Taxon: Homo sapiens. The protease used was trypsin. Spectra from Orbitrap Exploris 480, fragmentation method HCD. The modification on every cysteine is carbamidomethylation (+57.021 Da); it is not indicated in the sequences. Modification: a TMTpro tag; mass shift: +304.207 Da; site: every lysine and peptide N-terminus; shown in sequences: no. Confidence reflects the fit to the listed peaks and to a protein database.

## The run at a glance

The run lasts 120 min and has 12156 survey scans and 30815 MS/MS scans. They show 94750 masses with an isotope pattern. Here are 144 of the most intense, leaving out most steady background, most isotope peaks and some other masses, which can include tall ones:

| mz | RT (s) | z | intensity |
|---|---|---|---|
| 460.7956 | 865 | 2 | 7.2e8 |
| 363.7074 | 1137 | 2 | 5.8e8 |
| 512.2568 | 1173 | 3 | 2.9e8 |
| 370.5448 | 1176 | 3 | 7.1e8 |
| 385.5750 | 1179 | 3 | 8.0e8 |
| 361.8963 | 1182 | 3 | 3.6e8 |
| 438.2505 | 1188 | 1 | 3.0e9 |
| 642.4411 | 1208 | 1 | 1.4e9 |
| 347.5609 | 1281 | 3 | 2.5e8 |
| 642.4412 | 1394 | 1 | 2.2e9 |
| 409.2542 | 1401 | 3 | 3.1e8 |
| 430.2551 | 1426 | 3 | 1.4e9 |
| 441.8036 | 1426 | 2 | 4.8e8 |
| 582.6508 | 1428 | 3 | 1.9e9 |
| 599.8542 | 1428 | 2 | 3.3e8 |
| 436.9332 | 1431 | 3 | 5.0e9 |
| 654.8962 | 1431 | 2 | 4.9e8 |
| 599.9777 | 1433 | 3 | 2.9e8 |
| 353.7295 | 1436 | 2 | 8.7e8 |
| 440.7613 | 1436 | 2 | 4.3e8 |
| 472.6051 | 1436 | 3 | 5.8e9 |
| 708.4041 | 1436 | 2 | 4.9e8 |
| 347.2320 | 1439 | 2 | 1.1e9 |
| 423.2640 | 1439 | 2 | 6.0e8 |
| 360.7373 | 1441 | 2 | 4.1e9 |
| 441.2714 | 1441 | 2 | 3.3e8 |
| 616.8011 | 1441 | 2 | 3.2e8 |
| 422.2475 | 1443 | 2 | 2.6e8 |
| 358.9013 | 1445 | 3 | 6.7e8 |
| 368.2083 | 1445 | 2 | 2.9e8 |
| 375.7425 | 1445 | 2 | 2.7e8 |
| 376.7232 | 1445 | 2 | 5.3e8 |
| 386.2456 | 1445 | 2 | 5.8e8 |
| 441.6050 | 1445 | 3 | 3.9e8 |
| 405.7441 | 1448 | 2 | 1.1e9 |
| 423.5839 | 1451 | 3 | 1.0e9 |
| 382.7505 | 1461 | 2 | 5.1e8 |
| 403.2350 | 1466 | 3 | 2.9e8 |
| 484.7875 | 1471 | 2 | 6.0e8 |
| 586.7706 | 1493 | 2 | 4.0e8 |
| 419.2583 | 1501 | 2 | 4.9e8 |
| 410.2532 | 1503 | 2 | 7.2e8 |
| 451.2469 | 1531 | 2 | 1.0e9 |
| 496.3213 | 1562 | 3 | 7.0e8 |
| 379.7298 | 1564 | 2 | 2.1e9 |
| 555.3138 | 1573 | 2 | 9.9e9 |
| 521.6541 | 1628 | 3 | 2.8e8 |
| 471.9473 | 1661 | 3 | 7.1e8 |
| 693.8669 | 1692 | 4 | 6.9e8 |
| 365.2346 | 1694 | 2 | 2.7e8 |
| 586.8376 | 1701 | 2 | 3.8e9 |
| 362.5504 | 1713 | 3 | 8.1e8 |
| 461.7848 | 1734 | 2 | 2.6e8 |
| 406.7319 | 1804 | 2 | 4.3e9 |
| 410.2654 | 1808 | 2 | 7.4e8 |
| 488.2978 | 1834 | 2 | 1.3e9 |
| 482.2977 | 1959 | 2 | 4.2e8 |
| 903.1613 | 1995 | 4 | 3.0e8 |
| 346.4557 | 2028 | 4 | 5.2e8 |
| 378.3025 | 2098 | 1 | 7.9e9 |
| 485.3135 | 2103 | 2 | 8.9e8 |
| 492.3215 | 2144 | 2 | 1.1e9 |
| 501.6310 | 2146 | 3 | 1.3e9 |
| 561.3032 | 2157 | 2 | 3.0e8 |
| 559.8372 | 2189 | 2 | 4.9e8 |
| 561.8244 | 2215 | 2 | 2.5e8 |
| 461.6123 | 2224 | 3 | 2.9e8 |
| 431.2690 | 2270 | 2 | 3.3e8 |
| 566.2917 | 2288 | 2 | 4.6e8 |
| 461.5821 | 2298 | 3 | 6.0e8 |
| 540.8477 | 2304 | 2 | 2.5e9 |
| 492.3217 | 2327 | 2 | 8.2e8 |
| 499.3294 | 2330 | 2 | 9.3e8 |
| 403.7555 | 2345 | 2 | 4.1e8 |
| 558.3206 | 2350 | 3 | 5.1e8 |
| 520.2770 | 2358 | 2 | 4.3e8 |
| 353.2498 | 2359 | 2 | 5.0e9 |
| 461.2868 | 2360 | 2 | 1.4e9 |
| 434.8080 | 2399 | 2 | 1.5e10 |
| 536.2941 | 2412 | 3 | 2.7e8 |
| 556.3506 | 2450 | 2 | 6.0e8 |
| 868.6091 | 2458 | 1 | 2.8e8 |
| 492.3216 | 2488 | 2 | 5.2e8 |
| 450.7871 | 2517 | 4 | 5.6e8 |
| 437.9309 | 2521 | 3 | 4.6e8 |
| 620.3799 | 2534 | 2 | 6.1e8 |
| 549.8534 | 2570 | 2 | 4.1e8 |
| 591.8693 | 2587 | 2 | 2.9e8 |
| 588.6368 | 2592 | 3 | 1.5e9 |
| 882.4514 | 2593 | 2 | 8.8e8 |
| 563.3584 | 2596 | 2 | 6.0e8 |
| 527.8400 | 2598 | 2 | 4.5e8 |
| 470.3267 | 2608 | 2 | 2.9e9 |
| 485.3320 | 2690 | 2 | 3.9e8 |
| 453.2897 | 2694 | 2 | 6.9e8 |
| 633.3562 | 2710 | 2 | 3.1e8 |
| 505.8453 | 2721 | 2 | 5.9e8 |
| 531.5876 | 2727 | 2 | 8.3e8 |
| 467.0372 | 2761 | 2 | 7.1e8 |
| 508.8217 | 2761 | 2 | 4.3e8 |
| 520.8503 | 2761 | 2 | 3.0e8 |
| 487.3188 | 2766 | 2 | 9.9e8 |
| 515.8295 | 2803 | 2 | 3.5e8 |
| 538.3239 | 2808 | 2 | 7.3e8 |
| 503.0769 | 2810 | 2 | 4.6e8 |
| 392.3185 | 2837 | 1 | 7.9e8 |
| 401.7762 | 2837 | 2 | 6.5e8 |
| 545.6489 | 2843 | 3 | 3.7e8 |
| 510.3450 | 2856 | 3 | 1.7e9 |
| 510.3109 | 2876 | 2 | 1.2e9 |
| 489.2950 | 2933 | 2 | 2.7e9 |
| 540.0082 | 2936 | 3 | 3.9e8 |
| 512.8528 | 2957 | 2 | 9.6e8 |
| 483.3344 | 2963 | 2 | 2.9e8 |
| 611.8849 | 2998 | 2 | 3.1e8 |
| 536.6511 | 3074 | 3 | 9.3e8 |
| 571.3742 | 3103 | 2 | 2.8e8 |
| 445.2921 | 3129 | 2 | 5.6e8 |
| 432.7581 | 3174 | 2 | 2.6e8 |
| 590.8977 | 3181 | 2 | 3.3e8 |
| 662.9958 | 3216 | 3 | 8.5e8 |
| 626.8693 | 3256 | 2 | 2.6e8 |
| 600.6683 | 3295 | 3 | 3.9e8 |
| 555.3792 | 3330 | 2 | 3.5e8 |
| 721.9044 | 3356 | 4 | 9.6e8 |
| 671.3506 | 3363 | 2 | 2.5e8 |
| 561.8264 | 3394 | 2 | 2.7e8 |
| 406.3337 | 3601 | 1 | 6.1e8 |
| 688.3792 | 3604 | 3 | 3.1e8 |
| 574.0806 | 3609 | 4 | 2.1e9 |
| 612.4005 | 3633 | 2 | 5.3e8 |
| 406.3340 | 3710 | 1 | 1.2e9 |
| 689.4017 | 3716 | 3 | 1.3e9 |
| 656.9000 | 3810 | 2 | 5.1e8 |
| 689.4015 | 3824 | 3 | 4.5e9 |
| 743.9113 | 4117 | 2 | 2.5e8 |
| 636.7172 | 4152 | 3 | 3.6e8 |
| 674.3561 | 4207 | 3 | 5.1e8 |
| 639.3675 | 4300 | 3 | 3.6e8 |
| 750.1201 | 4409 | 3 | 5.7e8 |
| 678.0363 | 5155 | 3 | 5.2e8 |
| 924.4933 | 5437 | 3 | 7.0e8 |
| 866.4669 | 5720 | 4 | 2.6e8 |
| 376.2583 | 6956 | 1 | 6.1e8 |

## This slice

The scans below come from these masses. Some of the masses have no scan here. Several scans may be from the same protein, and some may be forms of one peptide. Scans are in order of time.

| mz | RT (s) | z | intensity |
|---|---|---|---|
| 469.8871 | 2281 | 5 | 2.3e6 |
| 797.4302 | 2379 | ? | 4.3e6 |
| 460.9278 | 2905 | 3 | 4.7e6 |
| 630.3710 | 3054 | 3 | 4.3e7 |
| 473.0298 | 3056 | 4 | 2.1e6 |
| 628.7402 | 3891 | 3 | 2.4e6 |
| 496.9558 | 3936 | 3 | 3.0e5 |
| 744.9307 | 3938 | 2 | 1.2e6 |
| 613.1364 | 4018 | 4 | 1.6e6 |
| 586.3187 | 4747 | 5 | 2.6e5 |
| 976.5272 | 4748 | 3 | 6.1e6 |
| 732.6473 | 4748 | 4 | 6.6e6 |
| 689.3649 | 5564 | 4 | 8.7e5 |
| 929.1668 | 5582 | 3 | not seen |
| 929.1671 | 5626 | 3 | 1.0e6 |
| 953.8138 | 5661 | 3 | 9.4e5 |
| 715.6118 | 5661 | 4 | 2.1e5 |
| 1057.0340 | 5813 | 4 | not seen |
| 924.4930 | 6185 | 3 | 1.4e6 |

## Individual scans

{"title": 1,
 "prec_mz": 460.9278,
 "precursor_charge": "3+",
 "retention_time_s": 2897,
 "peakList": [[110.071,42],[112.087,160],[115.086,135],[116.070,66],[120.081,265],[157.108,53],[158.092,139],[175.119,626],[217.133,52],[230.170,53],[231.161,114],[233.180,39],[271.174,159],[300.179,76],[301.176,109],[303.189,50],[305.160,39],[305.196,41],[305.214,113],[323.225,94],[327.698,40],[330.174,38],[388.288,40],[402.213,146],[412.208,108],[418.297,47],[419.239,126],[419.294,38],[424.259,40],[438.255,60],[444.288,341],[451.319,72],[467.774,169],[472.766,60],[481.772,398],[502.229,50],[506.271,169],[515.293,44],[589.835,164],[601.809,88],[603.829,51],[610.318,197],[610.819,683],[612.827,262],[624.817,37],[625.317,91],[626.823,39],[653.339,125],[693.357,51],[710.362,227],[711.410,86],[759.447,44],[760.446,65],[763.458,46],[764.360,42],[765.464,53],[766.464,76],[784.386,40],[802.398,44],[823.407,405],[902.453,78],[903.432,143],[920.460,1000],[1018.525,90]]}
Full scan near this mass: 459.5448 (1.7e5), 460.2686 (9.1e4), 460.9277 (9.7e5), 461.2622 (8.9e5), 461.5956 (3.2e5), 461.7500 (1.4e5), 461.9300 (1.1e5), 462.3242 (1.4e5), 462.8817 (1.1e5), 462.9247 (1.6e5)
Peptide call: AVRM(ox)PSPFR 0.80; else something else 0.20
Source protein: Protein ITPRID2 (ITPRID2, P28290), if the peptide is right
Peaks accounted for: 112.09 [imm(R-NH3)], 120.08 [imm(F)], 157.11 [y1-H2O], 158.09 [y1-NH3], 175.12 [y1], 305.16 [y2-NH3], 305.21 [whole tag], 402.21 [y3-NH3], 419.24 [y3], 438.26 [b5^2+], 472.77 [b6-H2O^2+], 481.77 [b6^2+], 506.27 [y4], 603.83 [b8^2+], 760.45 [b4-H2O]

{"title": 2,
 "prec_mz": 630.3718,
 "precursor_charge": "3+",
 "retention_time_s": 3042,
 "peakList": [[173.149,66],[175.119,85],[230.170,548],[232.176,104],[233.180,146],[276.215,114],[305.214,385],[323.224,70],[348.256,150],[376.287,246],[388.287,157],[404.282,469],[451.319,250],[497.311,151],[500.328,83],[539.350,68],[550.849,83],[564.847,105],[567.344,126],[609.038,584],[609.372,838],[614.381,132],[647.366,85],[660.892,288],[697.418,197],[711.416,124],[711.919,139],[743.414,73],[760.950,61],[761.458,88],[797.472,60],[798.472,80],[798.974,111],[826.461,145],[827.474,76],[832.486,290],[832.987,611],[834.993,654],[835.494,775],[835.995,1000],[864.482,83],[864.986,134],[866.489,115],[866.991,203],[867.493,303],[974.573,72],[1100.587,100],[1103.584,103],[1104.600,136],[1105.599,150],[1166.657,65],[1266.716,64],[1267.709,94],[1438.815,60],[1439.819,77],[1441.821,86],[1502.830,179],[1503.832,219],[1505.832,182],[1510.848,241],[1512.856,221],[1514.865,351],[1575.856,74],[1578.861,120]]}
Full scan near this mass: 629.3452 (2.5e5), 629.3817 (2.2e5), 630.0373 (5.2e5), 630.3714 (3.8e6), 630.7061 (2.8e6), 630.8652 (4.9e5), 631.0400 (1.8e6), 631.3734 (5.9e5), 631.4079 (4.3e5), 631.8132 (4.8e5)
Peptide call: VYKEM(ox)YK 0.90
Source protein: Annexin A2 (ANXA2, P07355) (or a close relative)
Peaks accounted for: 305.21 [whole tag], 376.29 [a1], 404.28 [b1], 451.32 [y1], 500.33 [b3^2+], 539.35 [a2], 564.85 [b4^2+], 567.34 [b2], 609.04 [precursor-CH4SO^3+], 609.37 [precursor-CH4SO^3+ isotope], 614.38 [y2], 697.42 [y3-CH4SO], 711.42 [y6-CH4SO^2+], 711.92 [y6-CH4SO^2+ isotope], 743.41 [y6^2+], 826.46 [y4-CH4SO]

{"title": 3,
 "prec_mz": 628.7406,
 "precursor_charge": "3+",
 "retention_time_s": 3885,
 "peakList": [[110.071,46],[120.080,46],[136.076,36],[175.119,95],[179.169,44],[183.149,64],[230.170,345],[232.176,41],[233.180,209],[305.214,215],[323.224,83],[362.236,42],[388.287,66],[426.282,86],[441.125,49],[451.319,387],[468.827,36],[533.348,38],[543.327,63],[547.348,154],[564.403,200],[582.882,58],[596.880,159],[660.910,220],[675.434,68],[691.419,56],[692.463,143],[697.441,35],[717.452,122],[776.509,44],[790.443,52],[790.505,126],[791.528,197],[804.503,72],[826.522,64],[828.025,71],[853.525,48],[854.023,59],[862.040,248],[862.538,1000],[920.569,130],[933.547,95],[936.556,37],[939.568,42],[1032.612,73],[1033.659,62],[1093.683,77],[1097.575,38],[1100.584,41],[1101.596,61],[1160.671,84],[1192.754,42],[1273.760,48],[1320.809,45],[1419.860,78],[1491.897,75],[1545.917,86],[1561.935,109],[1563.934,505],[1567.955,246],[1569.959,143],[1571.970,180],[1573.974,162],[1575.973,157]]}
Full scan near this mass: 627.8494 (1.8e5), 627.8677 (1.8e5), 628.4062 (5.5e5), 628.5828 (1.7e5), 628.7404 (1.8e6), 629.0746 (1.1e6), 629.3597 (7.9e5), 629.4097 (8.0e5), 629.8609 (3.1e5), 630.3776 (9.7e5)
Peptide call: GGKIEVQLK 0.99
Source protein: Vitamin K-dependent protein S (PROS1, P07225)
Peaks accounted for: 305.21 [whole tag], 362.24 [b1], 426.28 [b3^2+], 451.32 [y1], 547.35 [b5^2+], 564.40 [y2], 596.88 [b6^2+], 660.91 [b7^2+], 675.43 [y3-NH3], 692.46 [y3], 717.45 [b8^2+], 791.53 [y4], 920.57 [y5], 1033.66 [y6], 1093.68 [b5], 1192.75 [b6], 1320.81 [b7]

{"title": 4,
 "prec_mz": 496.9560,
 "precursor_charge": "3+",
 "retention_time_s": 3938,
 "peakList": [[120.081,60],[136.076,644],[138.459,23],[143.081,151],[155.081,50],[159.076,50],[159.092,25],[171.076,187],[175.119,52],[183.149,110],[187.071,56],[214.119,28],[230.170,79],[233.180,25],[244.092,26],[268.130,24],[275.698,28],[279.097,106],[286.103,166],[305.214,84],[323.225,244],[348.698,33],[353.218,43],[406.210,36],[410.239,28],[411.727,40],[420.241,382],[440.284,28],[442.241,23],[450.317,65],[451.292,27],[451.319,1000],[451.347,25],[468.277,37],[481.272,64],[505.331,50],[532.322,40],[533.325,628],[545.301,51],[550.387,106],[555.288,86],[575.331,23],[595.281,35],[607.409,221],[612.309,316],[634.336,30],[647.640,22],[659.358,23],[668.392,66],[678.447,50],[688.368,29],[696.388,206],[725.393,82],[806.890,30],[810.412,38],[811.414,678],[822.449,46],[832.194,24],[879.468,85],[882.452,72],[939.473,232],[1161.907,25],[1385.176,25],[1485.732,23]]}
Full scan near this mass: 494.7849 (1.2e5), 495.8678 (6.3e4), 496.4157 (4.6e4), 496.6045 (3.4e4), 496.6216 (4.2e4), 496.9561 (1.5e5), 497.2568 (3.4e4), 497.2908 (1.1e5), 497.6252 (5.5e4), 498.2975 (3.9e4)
Peptide call: DLYDAGVK 0.99
Source protein: Annexin A2 (ANXA2, P07355) (or a close relative)
Peaks accounted for: 136.08 [imm(Y)], 159.08 [internal DA-CO], 187.07 [internal DA], 244.09 [internal DAG], 275.70 [y2^2+], 279.10 [internal YD], 305.21 [whole tag], 420.24 [b1], 451.32 [y1], 505.33 [a2], 533.33 [b2], 550.39 [y2], 607.41 [y3], 668.39 [a3], 678.45 [y4], 696.39 [b3], 811.41 [b4], 882.45 [b5], 939.47 [b6]

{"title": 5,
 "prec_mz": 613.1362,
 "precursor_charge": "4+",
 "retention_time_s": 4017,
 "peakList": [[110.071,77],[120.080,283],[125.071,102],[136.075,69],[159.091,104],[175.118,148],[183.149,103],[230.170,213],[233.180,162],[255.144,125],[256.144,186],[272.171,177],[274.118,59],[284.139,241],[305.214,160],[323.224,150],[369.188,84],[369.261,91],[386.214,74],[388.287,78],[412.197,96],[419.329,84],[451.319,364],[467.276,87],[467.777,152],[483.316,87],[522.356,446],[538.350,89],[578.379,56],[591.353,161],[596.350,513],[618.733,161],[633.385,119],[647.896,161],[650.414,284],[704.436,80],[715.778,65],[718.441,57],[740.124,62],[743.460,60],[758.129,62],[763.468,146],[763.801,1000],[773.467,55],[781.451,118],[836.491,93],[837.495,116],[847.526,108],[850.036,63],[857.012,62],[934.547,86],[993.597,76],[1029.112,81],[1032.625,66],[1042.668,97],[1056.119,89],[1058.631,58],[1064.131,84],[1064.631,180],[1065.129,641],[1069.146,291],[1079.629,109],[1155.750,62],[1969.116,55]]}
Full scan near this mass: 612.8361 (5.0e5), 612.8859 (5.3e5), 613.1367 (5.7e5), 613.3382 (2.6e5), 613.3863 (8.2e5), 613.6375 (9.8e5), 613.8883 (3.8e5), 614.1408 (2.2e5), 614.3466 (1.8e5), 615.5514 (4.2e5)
Peptide call: no peptide assigned

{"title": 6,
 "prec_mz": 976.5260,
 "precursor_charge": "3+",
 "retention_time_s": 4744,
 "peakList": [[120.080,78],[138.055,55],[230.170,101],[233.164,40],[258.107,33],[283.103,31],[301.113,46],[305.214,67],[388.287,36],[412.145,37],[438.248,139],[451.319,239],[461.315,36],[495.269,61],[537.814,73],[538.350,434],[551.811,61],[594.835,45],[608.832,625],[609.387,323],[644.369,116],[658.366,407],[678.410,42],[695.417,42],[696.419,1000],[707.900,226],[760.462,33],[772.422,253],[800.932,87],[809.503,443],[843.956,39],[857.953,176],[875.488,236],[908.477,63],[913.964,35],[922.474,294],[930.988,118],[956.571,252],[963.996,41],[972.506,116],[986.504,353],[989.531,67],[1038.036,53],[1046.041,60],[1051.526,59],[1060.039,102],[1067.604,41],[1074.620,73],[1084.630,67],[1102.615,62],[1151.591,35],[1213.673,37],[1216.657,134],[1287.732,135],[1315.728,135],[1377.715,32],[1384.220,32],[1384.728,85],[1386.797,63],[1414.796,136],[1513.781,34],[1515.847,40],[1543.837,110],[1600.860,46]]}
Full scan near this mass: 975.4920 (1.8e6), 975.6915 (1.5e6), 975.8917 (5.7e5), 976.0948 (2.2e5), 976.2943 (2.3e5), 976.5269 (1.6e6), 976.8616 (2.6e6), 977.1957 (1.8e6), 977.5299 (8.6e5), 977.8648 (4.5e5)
Peptide call: RLGEDNINVVEGNEQFISASK 0.99
Source protein: Serine protease 1 (PRSS1, P00760, Bos taurus), a common contaminant
Peaks accounted for: 120.08 [imm(F)], 258.11 [internal EQ], 283.10 [internal EGN-H2O], 301.11 [internal EGN], 305.21 [whole tag], 438.25 [b5^2+], 451.32 [y1], 461.32 [b1], 495.27 [b6^2+], 538.35 [y2], 551.81 [b7^2+], 608.83 [b8^2+], 609.39 [y3], 658.37 [b9^2+], 678.41 [y4-H2O], 696.42 [y4], 707.90 [b10^2+], 760.46 [b4], 772.42 [b11^2+], 800.93 [b12^2+], 809.50 [y5], 857.95 [b13^2+], 875.49 [b5], 913.96 [b14-NH3^2+], 922.47 [b14^2+], 956.57 [y6], 972.51 [b6-NH3], 986.50 [b15^2+], 989.53 [b6], 1051.53 [b16-NH3^2+], 1060.04 [b16^2+], 1067.60 [y7-NH3], 1074.62 [a7], 1084.63 [y7], 1102.62 [b7], 1151.59 [b18-NH3^2+], 1213.67 [y8], 1216.66 [b8], 1287.73 [a9], 1315.73 [b9], 1384.73 [y10], 1386.80 [a10], 1414.80 [b10], 1513.78 [y11], 1515.85 [a11], 1543.84 [b11], 1600.86 [b12]

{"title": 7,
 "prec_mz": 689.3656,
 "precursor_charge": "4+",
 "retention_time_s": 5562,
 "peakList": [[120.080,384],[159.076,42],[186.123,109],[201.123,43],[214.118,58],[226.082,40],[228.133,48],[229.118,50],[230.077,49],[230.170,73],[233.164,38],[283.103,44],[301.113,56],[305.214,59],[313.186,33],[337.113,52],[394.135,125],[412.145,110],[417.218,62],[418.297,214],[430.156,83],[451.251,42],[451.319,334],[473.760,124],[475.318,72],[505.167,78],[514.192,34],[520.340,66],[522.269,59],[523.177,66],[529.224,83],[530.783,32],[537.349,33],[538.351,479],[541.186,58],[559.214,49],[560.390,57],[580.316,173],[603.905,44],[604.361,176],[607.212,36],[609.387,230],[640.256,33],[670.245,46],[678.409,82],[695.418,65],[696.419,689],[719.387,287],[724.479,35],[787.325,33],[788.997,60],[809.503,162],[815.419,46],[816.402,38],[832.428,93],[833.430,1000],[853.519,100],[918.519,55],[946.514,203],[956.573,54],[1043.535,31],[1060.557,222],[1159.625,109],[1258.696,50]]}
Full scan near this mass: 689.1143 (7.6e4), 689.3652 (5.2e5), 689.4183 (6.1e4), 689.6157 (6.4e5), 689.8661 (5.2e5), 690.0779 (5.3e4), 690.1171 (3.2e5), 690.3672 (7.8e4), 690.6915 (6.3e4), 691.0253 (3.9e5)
Peptide call: no peptide assigned

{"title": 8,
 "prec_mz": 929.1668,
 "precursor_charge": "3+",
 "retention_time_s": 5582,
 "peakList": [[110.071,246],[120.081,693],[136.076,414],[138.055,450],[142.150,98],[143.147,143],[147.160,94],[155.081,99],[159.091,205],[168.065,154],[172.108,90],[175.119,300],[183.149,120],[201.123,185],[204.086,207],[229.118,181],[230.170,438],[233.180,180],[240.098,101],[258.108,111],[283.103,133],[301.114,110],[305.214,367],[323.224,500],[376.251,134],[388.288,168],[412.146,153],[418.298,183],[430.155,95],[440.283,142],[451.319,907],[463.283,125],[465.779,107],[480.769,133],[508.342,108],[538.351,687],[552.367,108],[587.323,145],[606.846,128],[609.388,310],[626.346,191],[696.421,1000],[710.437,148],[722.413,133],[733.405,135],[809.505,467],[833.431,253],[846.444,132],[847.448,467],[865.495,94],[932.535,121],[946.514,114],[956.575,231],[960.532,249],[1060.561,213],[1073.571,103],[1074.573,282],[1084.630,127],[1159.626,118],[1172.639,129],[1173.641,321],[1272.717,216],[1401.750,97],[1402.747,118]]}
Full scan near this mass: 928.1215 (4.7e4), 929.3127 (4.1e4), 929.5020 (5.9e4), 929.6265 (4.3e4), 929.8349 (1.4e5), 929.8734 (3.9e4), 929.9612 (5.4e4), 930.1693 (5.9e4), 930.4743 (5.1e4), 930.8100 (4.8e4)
Peptide call: LGED(me)NINVVEGNEQFISASK 0.45; else LGE(me)DNINVVEGNEQFISASK 0.45
Source protein: Serine protease 1 (PRSS1, P00760, Bos taurus), a common contaminant
Peaks accounted for, taking the likeliest candidate: 120.08 [imm(F)], 201.12 [internal IS], 229.12 [internal VE], 240.10 [internal EQ-H2O], 258.11 [internal EQ], 283.10 [internal EGN-H2O], 301.11 [internal EGN], 305.21 [whole tag], 418.30 [b1], 430.16 [internal GED(me)N], 451.32 [y1], 538.35 [y2], 609.39 [y3], 696.42 [y4], 733.41 [b4], 809.51 [y5], 847.45 [b5], 932.54 [a6], 956.58 [y6], 960.53 [b6], 1074.57 [b7], 1084.63 [y7], 1173.64 [b8], 1272.72 [b9], 1401.75 [b10], 1402.75 [b10 isotope]

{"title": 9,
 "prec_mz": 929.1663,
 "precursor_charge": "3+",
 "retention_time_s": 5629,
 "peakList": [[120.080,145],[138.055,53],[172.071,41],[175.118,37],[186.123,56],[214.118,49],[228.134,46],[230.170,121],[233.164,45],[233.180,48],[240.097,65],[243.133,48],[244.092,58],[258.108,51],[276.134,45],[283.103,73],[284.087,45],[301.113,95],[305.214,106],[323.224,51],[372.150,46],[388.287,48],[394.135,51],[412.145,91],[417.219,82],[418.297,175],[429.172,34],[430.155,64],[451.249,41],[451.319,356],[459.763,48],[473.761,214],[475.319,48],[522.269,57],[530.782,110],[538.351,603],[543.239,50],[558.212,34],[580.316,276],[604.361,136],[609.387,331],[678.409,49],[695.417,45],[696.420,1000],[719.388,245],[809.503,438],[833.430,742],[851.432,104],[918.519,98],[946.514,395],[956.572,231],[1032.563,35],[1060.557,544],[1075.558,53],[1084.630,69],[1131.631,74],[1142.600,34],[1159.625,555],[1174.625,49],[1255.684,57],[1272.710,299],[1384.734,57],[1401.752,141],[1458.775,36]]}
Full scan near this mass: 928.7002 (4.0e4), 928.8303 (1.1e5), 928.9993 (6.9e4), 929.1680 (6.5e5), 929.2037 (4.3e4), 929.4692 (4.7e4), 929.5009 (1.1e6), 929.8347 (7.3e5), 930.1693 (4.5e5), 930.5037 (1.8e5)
Peptide call: LGEDNINVVE(me)GNEQFISASK 0.45; else something else 0.55
Source protein: Serine protease 1 (PRSS1, P00760, Bos taurus), a common contaminant, if the peptide is right
Peaks accounted for: 120.08 [imm(F)], 172.07 [internal GN], 186.12 [internal NV-CO], 214.12 [internal NV], 228.13 [internal NI], 240.10 [internal EQ-H2O], 243.13 [internal VE(me)], 244.09 [internal NE], 258.11 [internal EQ], 276.13 [internal QF], 283.10 [internal GNE-H2O], 301.11 [internal GNE], 305.21 [whole tag], 372.15 [internal NEQ], 418.30 [b1], 429.17 [internal GNEQ], 451.32 [y1], 475.32 [b2], 538.35 [y2], 604.36 [b3], 609.39 [y3], 678.41 [y4-H2O], 696.42 [y4], 719.39 [b4], 809.50 [y5], 833.43 [b5], 918.52 [a6], 946.51 [b6], 956.57 [y6], 1032.56 [a7], 1060.56 [b7], 1084.63 [y7], 1131.63 [a8], 1142.60 [b8-NH3], 1159.63 [b8], 1384.73 [y10], 1401.75 [b10], 1458.78 [b11]

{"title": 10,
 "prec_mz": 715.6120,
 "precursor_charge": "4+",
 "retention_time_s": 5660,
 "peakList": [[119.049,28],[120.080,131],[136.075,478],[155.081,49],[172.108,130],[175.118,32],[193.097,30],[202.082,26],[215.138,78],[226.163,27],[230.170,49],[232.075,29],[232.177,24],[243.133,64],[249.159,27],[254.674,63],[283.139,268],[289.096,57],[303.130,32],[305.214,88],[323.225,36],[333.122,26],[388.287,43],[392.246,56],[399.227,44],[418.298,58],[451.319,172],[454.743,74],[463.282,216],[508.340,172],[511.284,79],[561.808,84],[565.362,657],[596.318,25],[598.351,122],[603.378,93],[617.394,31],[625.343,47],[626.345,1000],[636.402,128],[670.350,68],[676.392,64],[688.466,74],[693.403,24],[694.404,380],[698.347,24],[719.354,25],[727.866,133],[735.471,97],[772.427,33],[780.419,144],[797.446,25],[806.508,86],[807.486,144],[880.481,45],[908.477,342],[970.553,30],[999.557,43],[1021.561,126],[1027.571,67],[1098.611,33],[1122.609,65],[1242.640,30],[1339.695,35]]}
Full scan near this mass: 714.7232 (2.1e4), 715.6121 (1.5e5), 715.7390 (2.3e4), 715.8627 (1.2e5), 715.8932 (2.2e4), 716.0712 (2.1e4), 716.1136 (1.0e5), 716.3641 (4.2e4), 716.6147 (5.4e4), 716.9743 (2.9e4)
Peptide call: SAYPGQITSNMFCAGYLEGGK 0.99
Source protein: Serine protease 1 (PRSS1, P00760, Bos taurus), a common contaminant
Peaks accounted for: 120.08 [imm(F)], 136.08 [imm(Y)], 155.08 [internal PG], 202.08 [internal SN], 215.14 [internal IT], 226.16 [y1^2+], 232.08 [internal CA], 243.13 [internal LE], 254.67 [y2^2+], 283.14 [internal PGQ], 289.10 [internal CAG], 303.13 [internal TSN], 305.21 [whole tag], 333.12 [internal SNM], 392.25 [b1], 451.32 [y1], 463.28 [b2], 508.34 [y2], 565.36 [y3], 598.35 [a3], 626.35 [b3], 676.39 [y4-H2O], 694.40 [y4], 780.42 [b5], 807.49 [y5], 880.48 [a6], 908.48 [b6], 970.55 [y6], 1021.56 [b7], 1027.57 [y7], 1098.61 [y8], 1122.61 [b8]

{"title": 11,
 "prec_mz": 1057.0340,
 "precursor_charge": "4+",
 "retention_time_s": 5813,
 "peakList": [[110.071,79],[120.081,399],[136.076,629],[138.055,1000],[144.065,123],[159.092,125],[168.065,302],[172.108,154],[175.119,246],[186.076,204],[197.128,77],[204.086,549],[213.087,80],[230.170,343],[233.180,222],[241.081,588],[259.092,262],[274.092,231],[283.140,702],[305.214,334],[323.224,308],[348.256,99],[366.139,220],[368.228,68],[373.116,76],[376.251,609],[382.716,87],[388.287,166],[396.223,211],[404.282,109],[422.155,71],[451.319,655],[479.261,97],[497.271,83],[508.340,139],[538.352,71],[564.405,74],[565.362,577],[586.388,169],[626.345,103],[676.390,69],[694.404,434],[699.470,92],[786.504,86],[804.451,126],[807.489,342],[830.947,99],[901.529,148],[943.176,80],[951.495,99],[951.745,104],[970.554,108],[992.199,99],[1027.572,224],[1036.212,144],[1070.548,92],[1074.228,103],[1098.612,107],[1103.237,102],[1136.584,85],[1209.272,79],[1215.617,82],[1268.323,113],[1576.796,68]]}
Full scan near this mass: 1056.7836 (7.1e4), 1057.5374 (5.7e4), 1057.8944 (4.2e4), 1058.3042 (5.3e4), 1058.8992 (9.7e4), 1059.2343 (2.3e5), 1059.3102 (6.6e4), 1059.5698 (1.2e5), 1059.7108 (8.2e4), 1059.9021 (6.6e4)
Peptide call: APILSDSSCKSAYPGQITSN(deam)MFCAGYLEGGK as its M+2 isotope 0.50; else APILSDSSCKSAYPGQ(deam)ITSNMFCAGYLEGGK as its M+2 isotope 0.35; else APILSDSSCKSAYPGQITSNMFCAGYLEGGK as its M+3 isotope 0.05
Source protein: Serine protease 1 (PRSS1, P00760, Bos taurus), a common contaminant
Peaks accounted for, taking the likeliest candidate: 120.08 [imm(F)], 136.08 [imm(Y)], 283.14 [internal PGQ], 305.21 [whole tag], 348.26 [a1], 376.25 [b1], 396.22 [internal PGQI], 451.32 [y1], 497.27 [internal PGQIT], 508.34 [y2], 565.36 [y3], 586.39 [b3], 676.39 [y4-H2O], 694.40 [y4], 699.47 [b4], 786.50 [b5], 807.49 [y5], 901.53 [b6], 970.55 [y6], 1027.57 [y7], 1098.61 [y8]

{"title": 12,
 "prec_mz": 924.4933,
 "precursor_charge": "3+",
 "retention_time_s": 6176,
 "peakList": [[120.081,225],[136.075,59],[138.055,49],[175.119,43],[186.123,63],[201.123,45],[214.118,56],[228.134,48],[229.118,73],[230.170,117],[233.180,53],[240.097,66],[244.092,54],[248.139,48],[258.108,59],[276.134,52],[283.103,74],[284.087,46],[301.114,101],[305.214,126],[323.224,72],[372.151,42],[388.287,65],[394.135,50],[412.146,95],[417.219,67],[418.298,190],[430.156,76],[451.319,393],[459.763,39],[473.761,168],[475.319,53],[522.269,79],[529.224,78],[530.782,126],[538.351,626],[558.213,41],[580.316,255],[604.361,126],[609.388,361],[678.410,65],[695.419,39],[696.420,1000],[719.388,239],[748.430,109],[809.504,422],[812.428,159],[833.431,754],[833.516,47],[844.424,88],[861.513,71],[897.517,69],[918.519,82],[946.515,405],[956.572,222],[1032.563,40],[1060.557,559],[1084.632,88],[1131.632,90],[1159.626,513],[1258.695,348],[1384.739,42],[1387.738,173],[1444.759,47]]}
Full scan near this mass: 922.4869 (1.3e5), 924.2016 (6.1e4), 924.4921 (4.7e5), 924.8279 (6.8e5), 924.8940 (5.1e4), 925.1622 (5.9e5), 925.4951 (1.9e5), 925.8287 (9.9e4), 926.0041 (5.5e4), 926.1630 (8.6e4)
Against scan 6, this peptide measures about 156.10 Da lighter. The peaks in common include scan 6's y1, y2, y3, y4, y5, y6, y7 and y10. Shifted by that mass: scan 6's b4 to 604.36 (b3 here), b5 to 719.39 (b4 here), b6 to 833.43 (b5 here), b7 to 946.52 (b6 here), b8 to 1060.56 (b7 here).
Peptide call: LGEDNINVVEGNEQFISASK 0.99
Source protein: Serine protease 1 (PRSS1, P00760, Bos taurus), a common contaminant
Peaks accounted for: 120.08 [imm(F)], 186.12 [internal NV-CO], 201.12 [internal IS], 214.12 [internal NV], 228.13 [internal NI], 229.12 [internal VE], 240.10 [internal EQ-H2O], 244.09 [internal NE], 248.14 [internal QF-CO], 258.11 [internal EQ], 276.13 [internal QF], 283.10 [internal EGN-H2O], 301.11 [internal EGN], 305.21 [whole tag], 372.15 [internal NEQ], 418.30 [b1], 430.16 [internal EGNE], 451.32 [y1], 475.32 [b2], 538.35 [y2], 604.36 [b3], 609.39 [y3], 678.41 [y4-H2O], 696.42 [y4], 719.39 [b4], 809.50 [y5], 833.43 [b5], 918.52 [a6], 946.52 [b6], 956.57 [y6], 1032.56 [a7], 1060.56 [b7], 1084.63 [y7], 1131.63 [a8], 1159.63 [b8], 1258.70 [b9], 1384.74 [y10], 1387.74 [b10], 1444.76 [b11]

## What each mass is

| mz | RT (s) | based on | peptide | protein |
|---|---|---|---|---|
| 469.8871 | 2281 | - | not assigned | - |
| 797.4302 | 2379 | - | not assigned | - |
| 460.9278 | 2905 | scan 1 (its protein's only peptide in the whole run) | AVRM(ox)PSPFR (uncertain) | ITPRID2, if the peptide is right (rests on one peptide) |
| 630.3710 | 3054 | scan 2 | VYKEM(ox)YK | ANXA2 (or a close relative) |
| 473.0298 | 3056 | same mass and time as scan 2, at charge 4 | VYKEM(ox)YK | ANXA2 (or a close relative) |
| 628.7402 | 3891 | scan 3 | GGKIEVQLK | PROS1 |
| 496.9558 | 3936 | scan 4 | DLYDAGVK | ANXA2 (or a close relative) |
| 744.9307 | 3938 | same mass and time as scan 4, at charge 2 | DLYDAGVK | ANXA2 (or a close relative) |
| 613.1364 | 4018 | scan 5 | not assigned | - |
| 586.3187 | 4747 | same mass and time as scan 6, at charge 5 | RLGEDNINVVEGNEQFISASK | PRSS1 of Bos taurus, a contaminant |
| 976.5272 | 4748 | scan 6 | RLGEDNINVVEGNEQFISASK | PRSS1 of Bos taurus, a contaminant |
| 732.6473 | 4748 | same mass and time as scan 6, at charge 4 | RLGEDNINVVEGNEQFISASK | PRSS1 of Bos taurus, a contaminant |
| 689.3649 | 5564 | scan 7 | not assigned | - |
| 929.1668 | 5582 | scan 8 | LGED(me)NINVVEGNEQFISASK (site uncertain) | PRSS1 of Bos taurus, a contaminant |
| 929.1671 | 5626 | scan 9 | LGEDNINVVE(me)GNEQFISASK (only a guess) | PRSS1 of Bos taurus, a contaminant, if the peptide is right |
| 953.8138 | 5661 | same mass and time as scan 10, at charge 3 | SAYPGQITSNMFCAGYLEGGK | PRSS1 of Bos taurus, a contaminant |
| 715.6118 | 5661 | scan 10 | SAYPGQITSNMFCAGYLEGGK | PRSS1 of Bos taurus, a contaminant |
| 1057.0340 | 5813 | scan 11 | APILSDSSCKSAYPGQITSN(deam)MFCAGYLEGGK as its M+2 isotope (uncertain) | PRSS1 of Bos taurus, a contaminant |
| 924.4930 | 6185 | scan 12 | LGEDNINVVEGNEQFISASK | PRSS1 of Bos taurus, a contaminant |

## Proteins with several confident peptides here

- Scans 2 and 4: 2 peptides of Annexin A2 (ANXA2, P07355). These scans cover residues 146-152 and 197-204 of its 339 residues. Each could also come from a close relative.
- Scans 6, 8, 10, 11 and 12: 4 peptides of Serine protease 1 (PRSS1, P00760, Bos taurus), a common contaminant. These scans cover residues 72-92 and 163-193 of its 246 residues. Scan 9 may belong here too.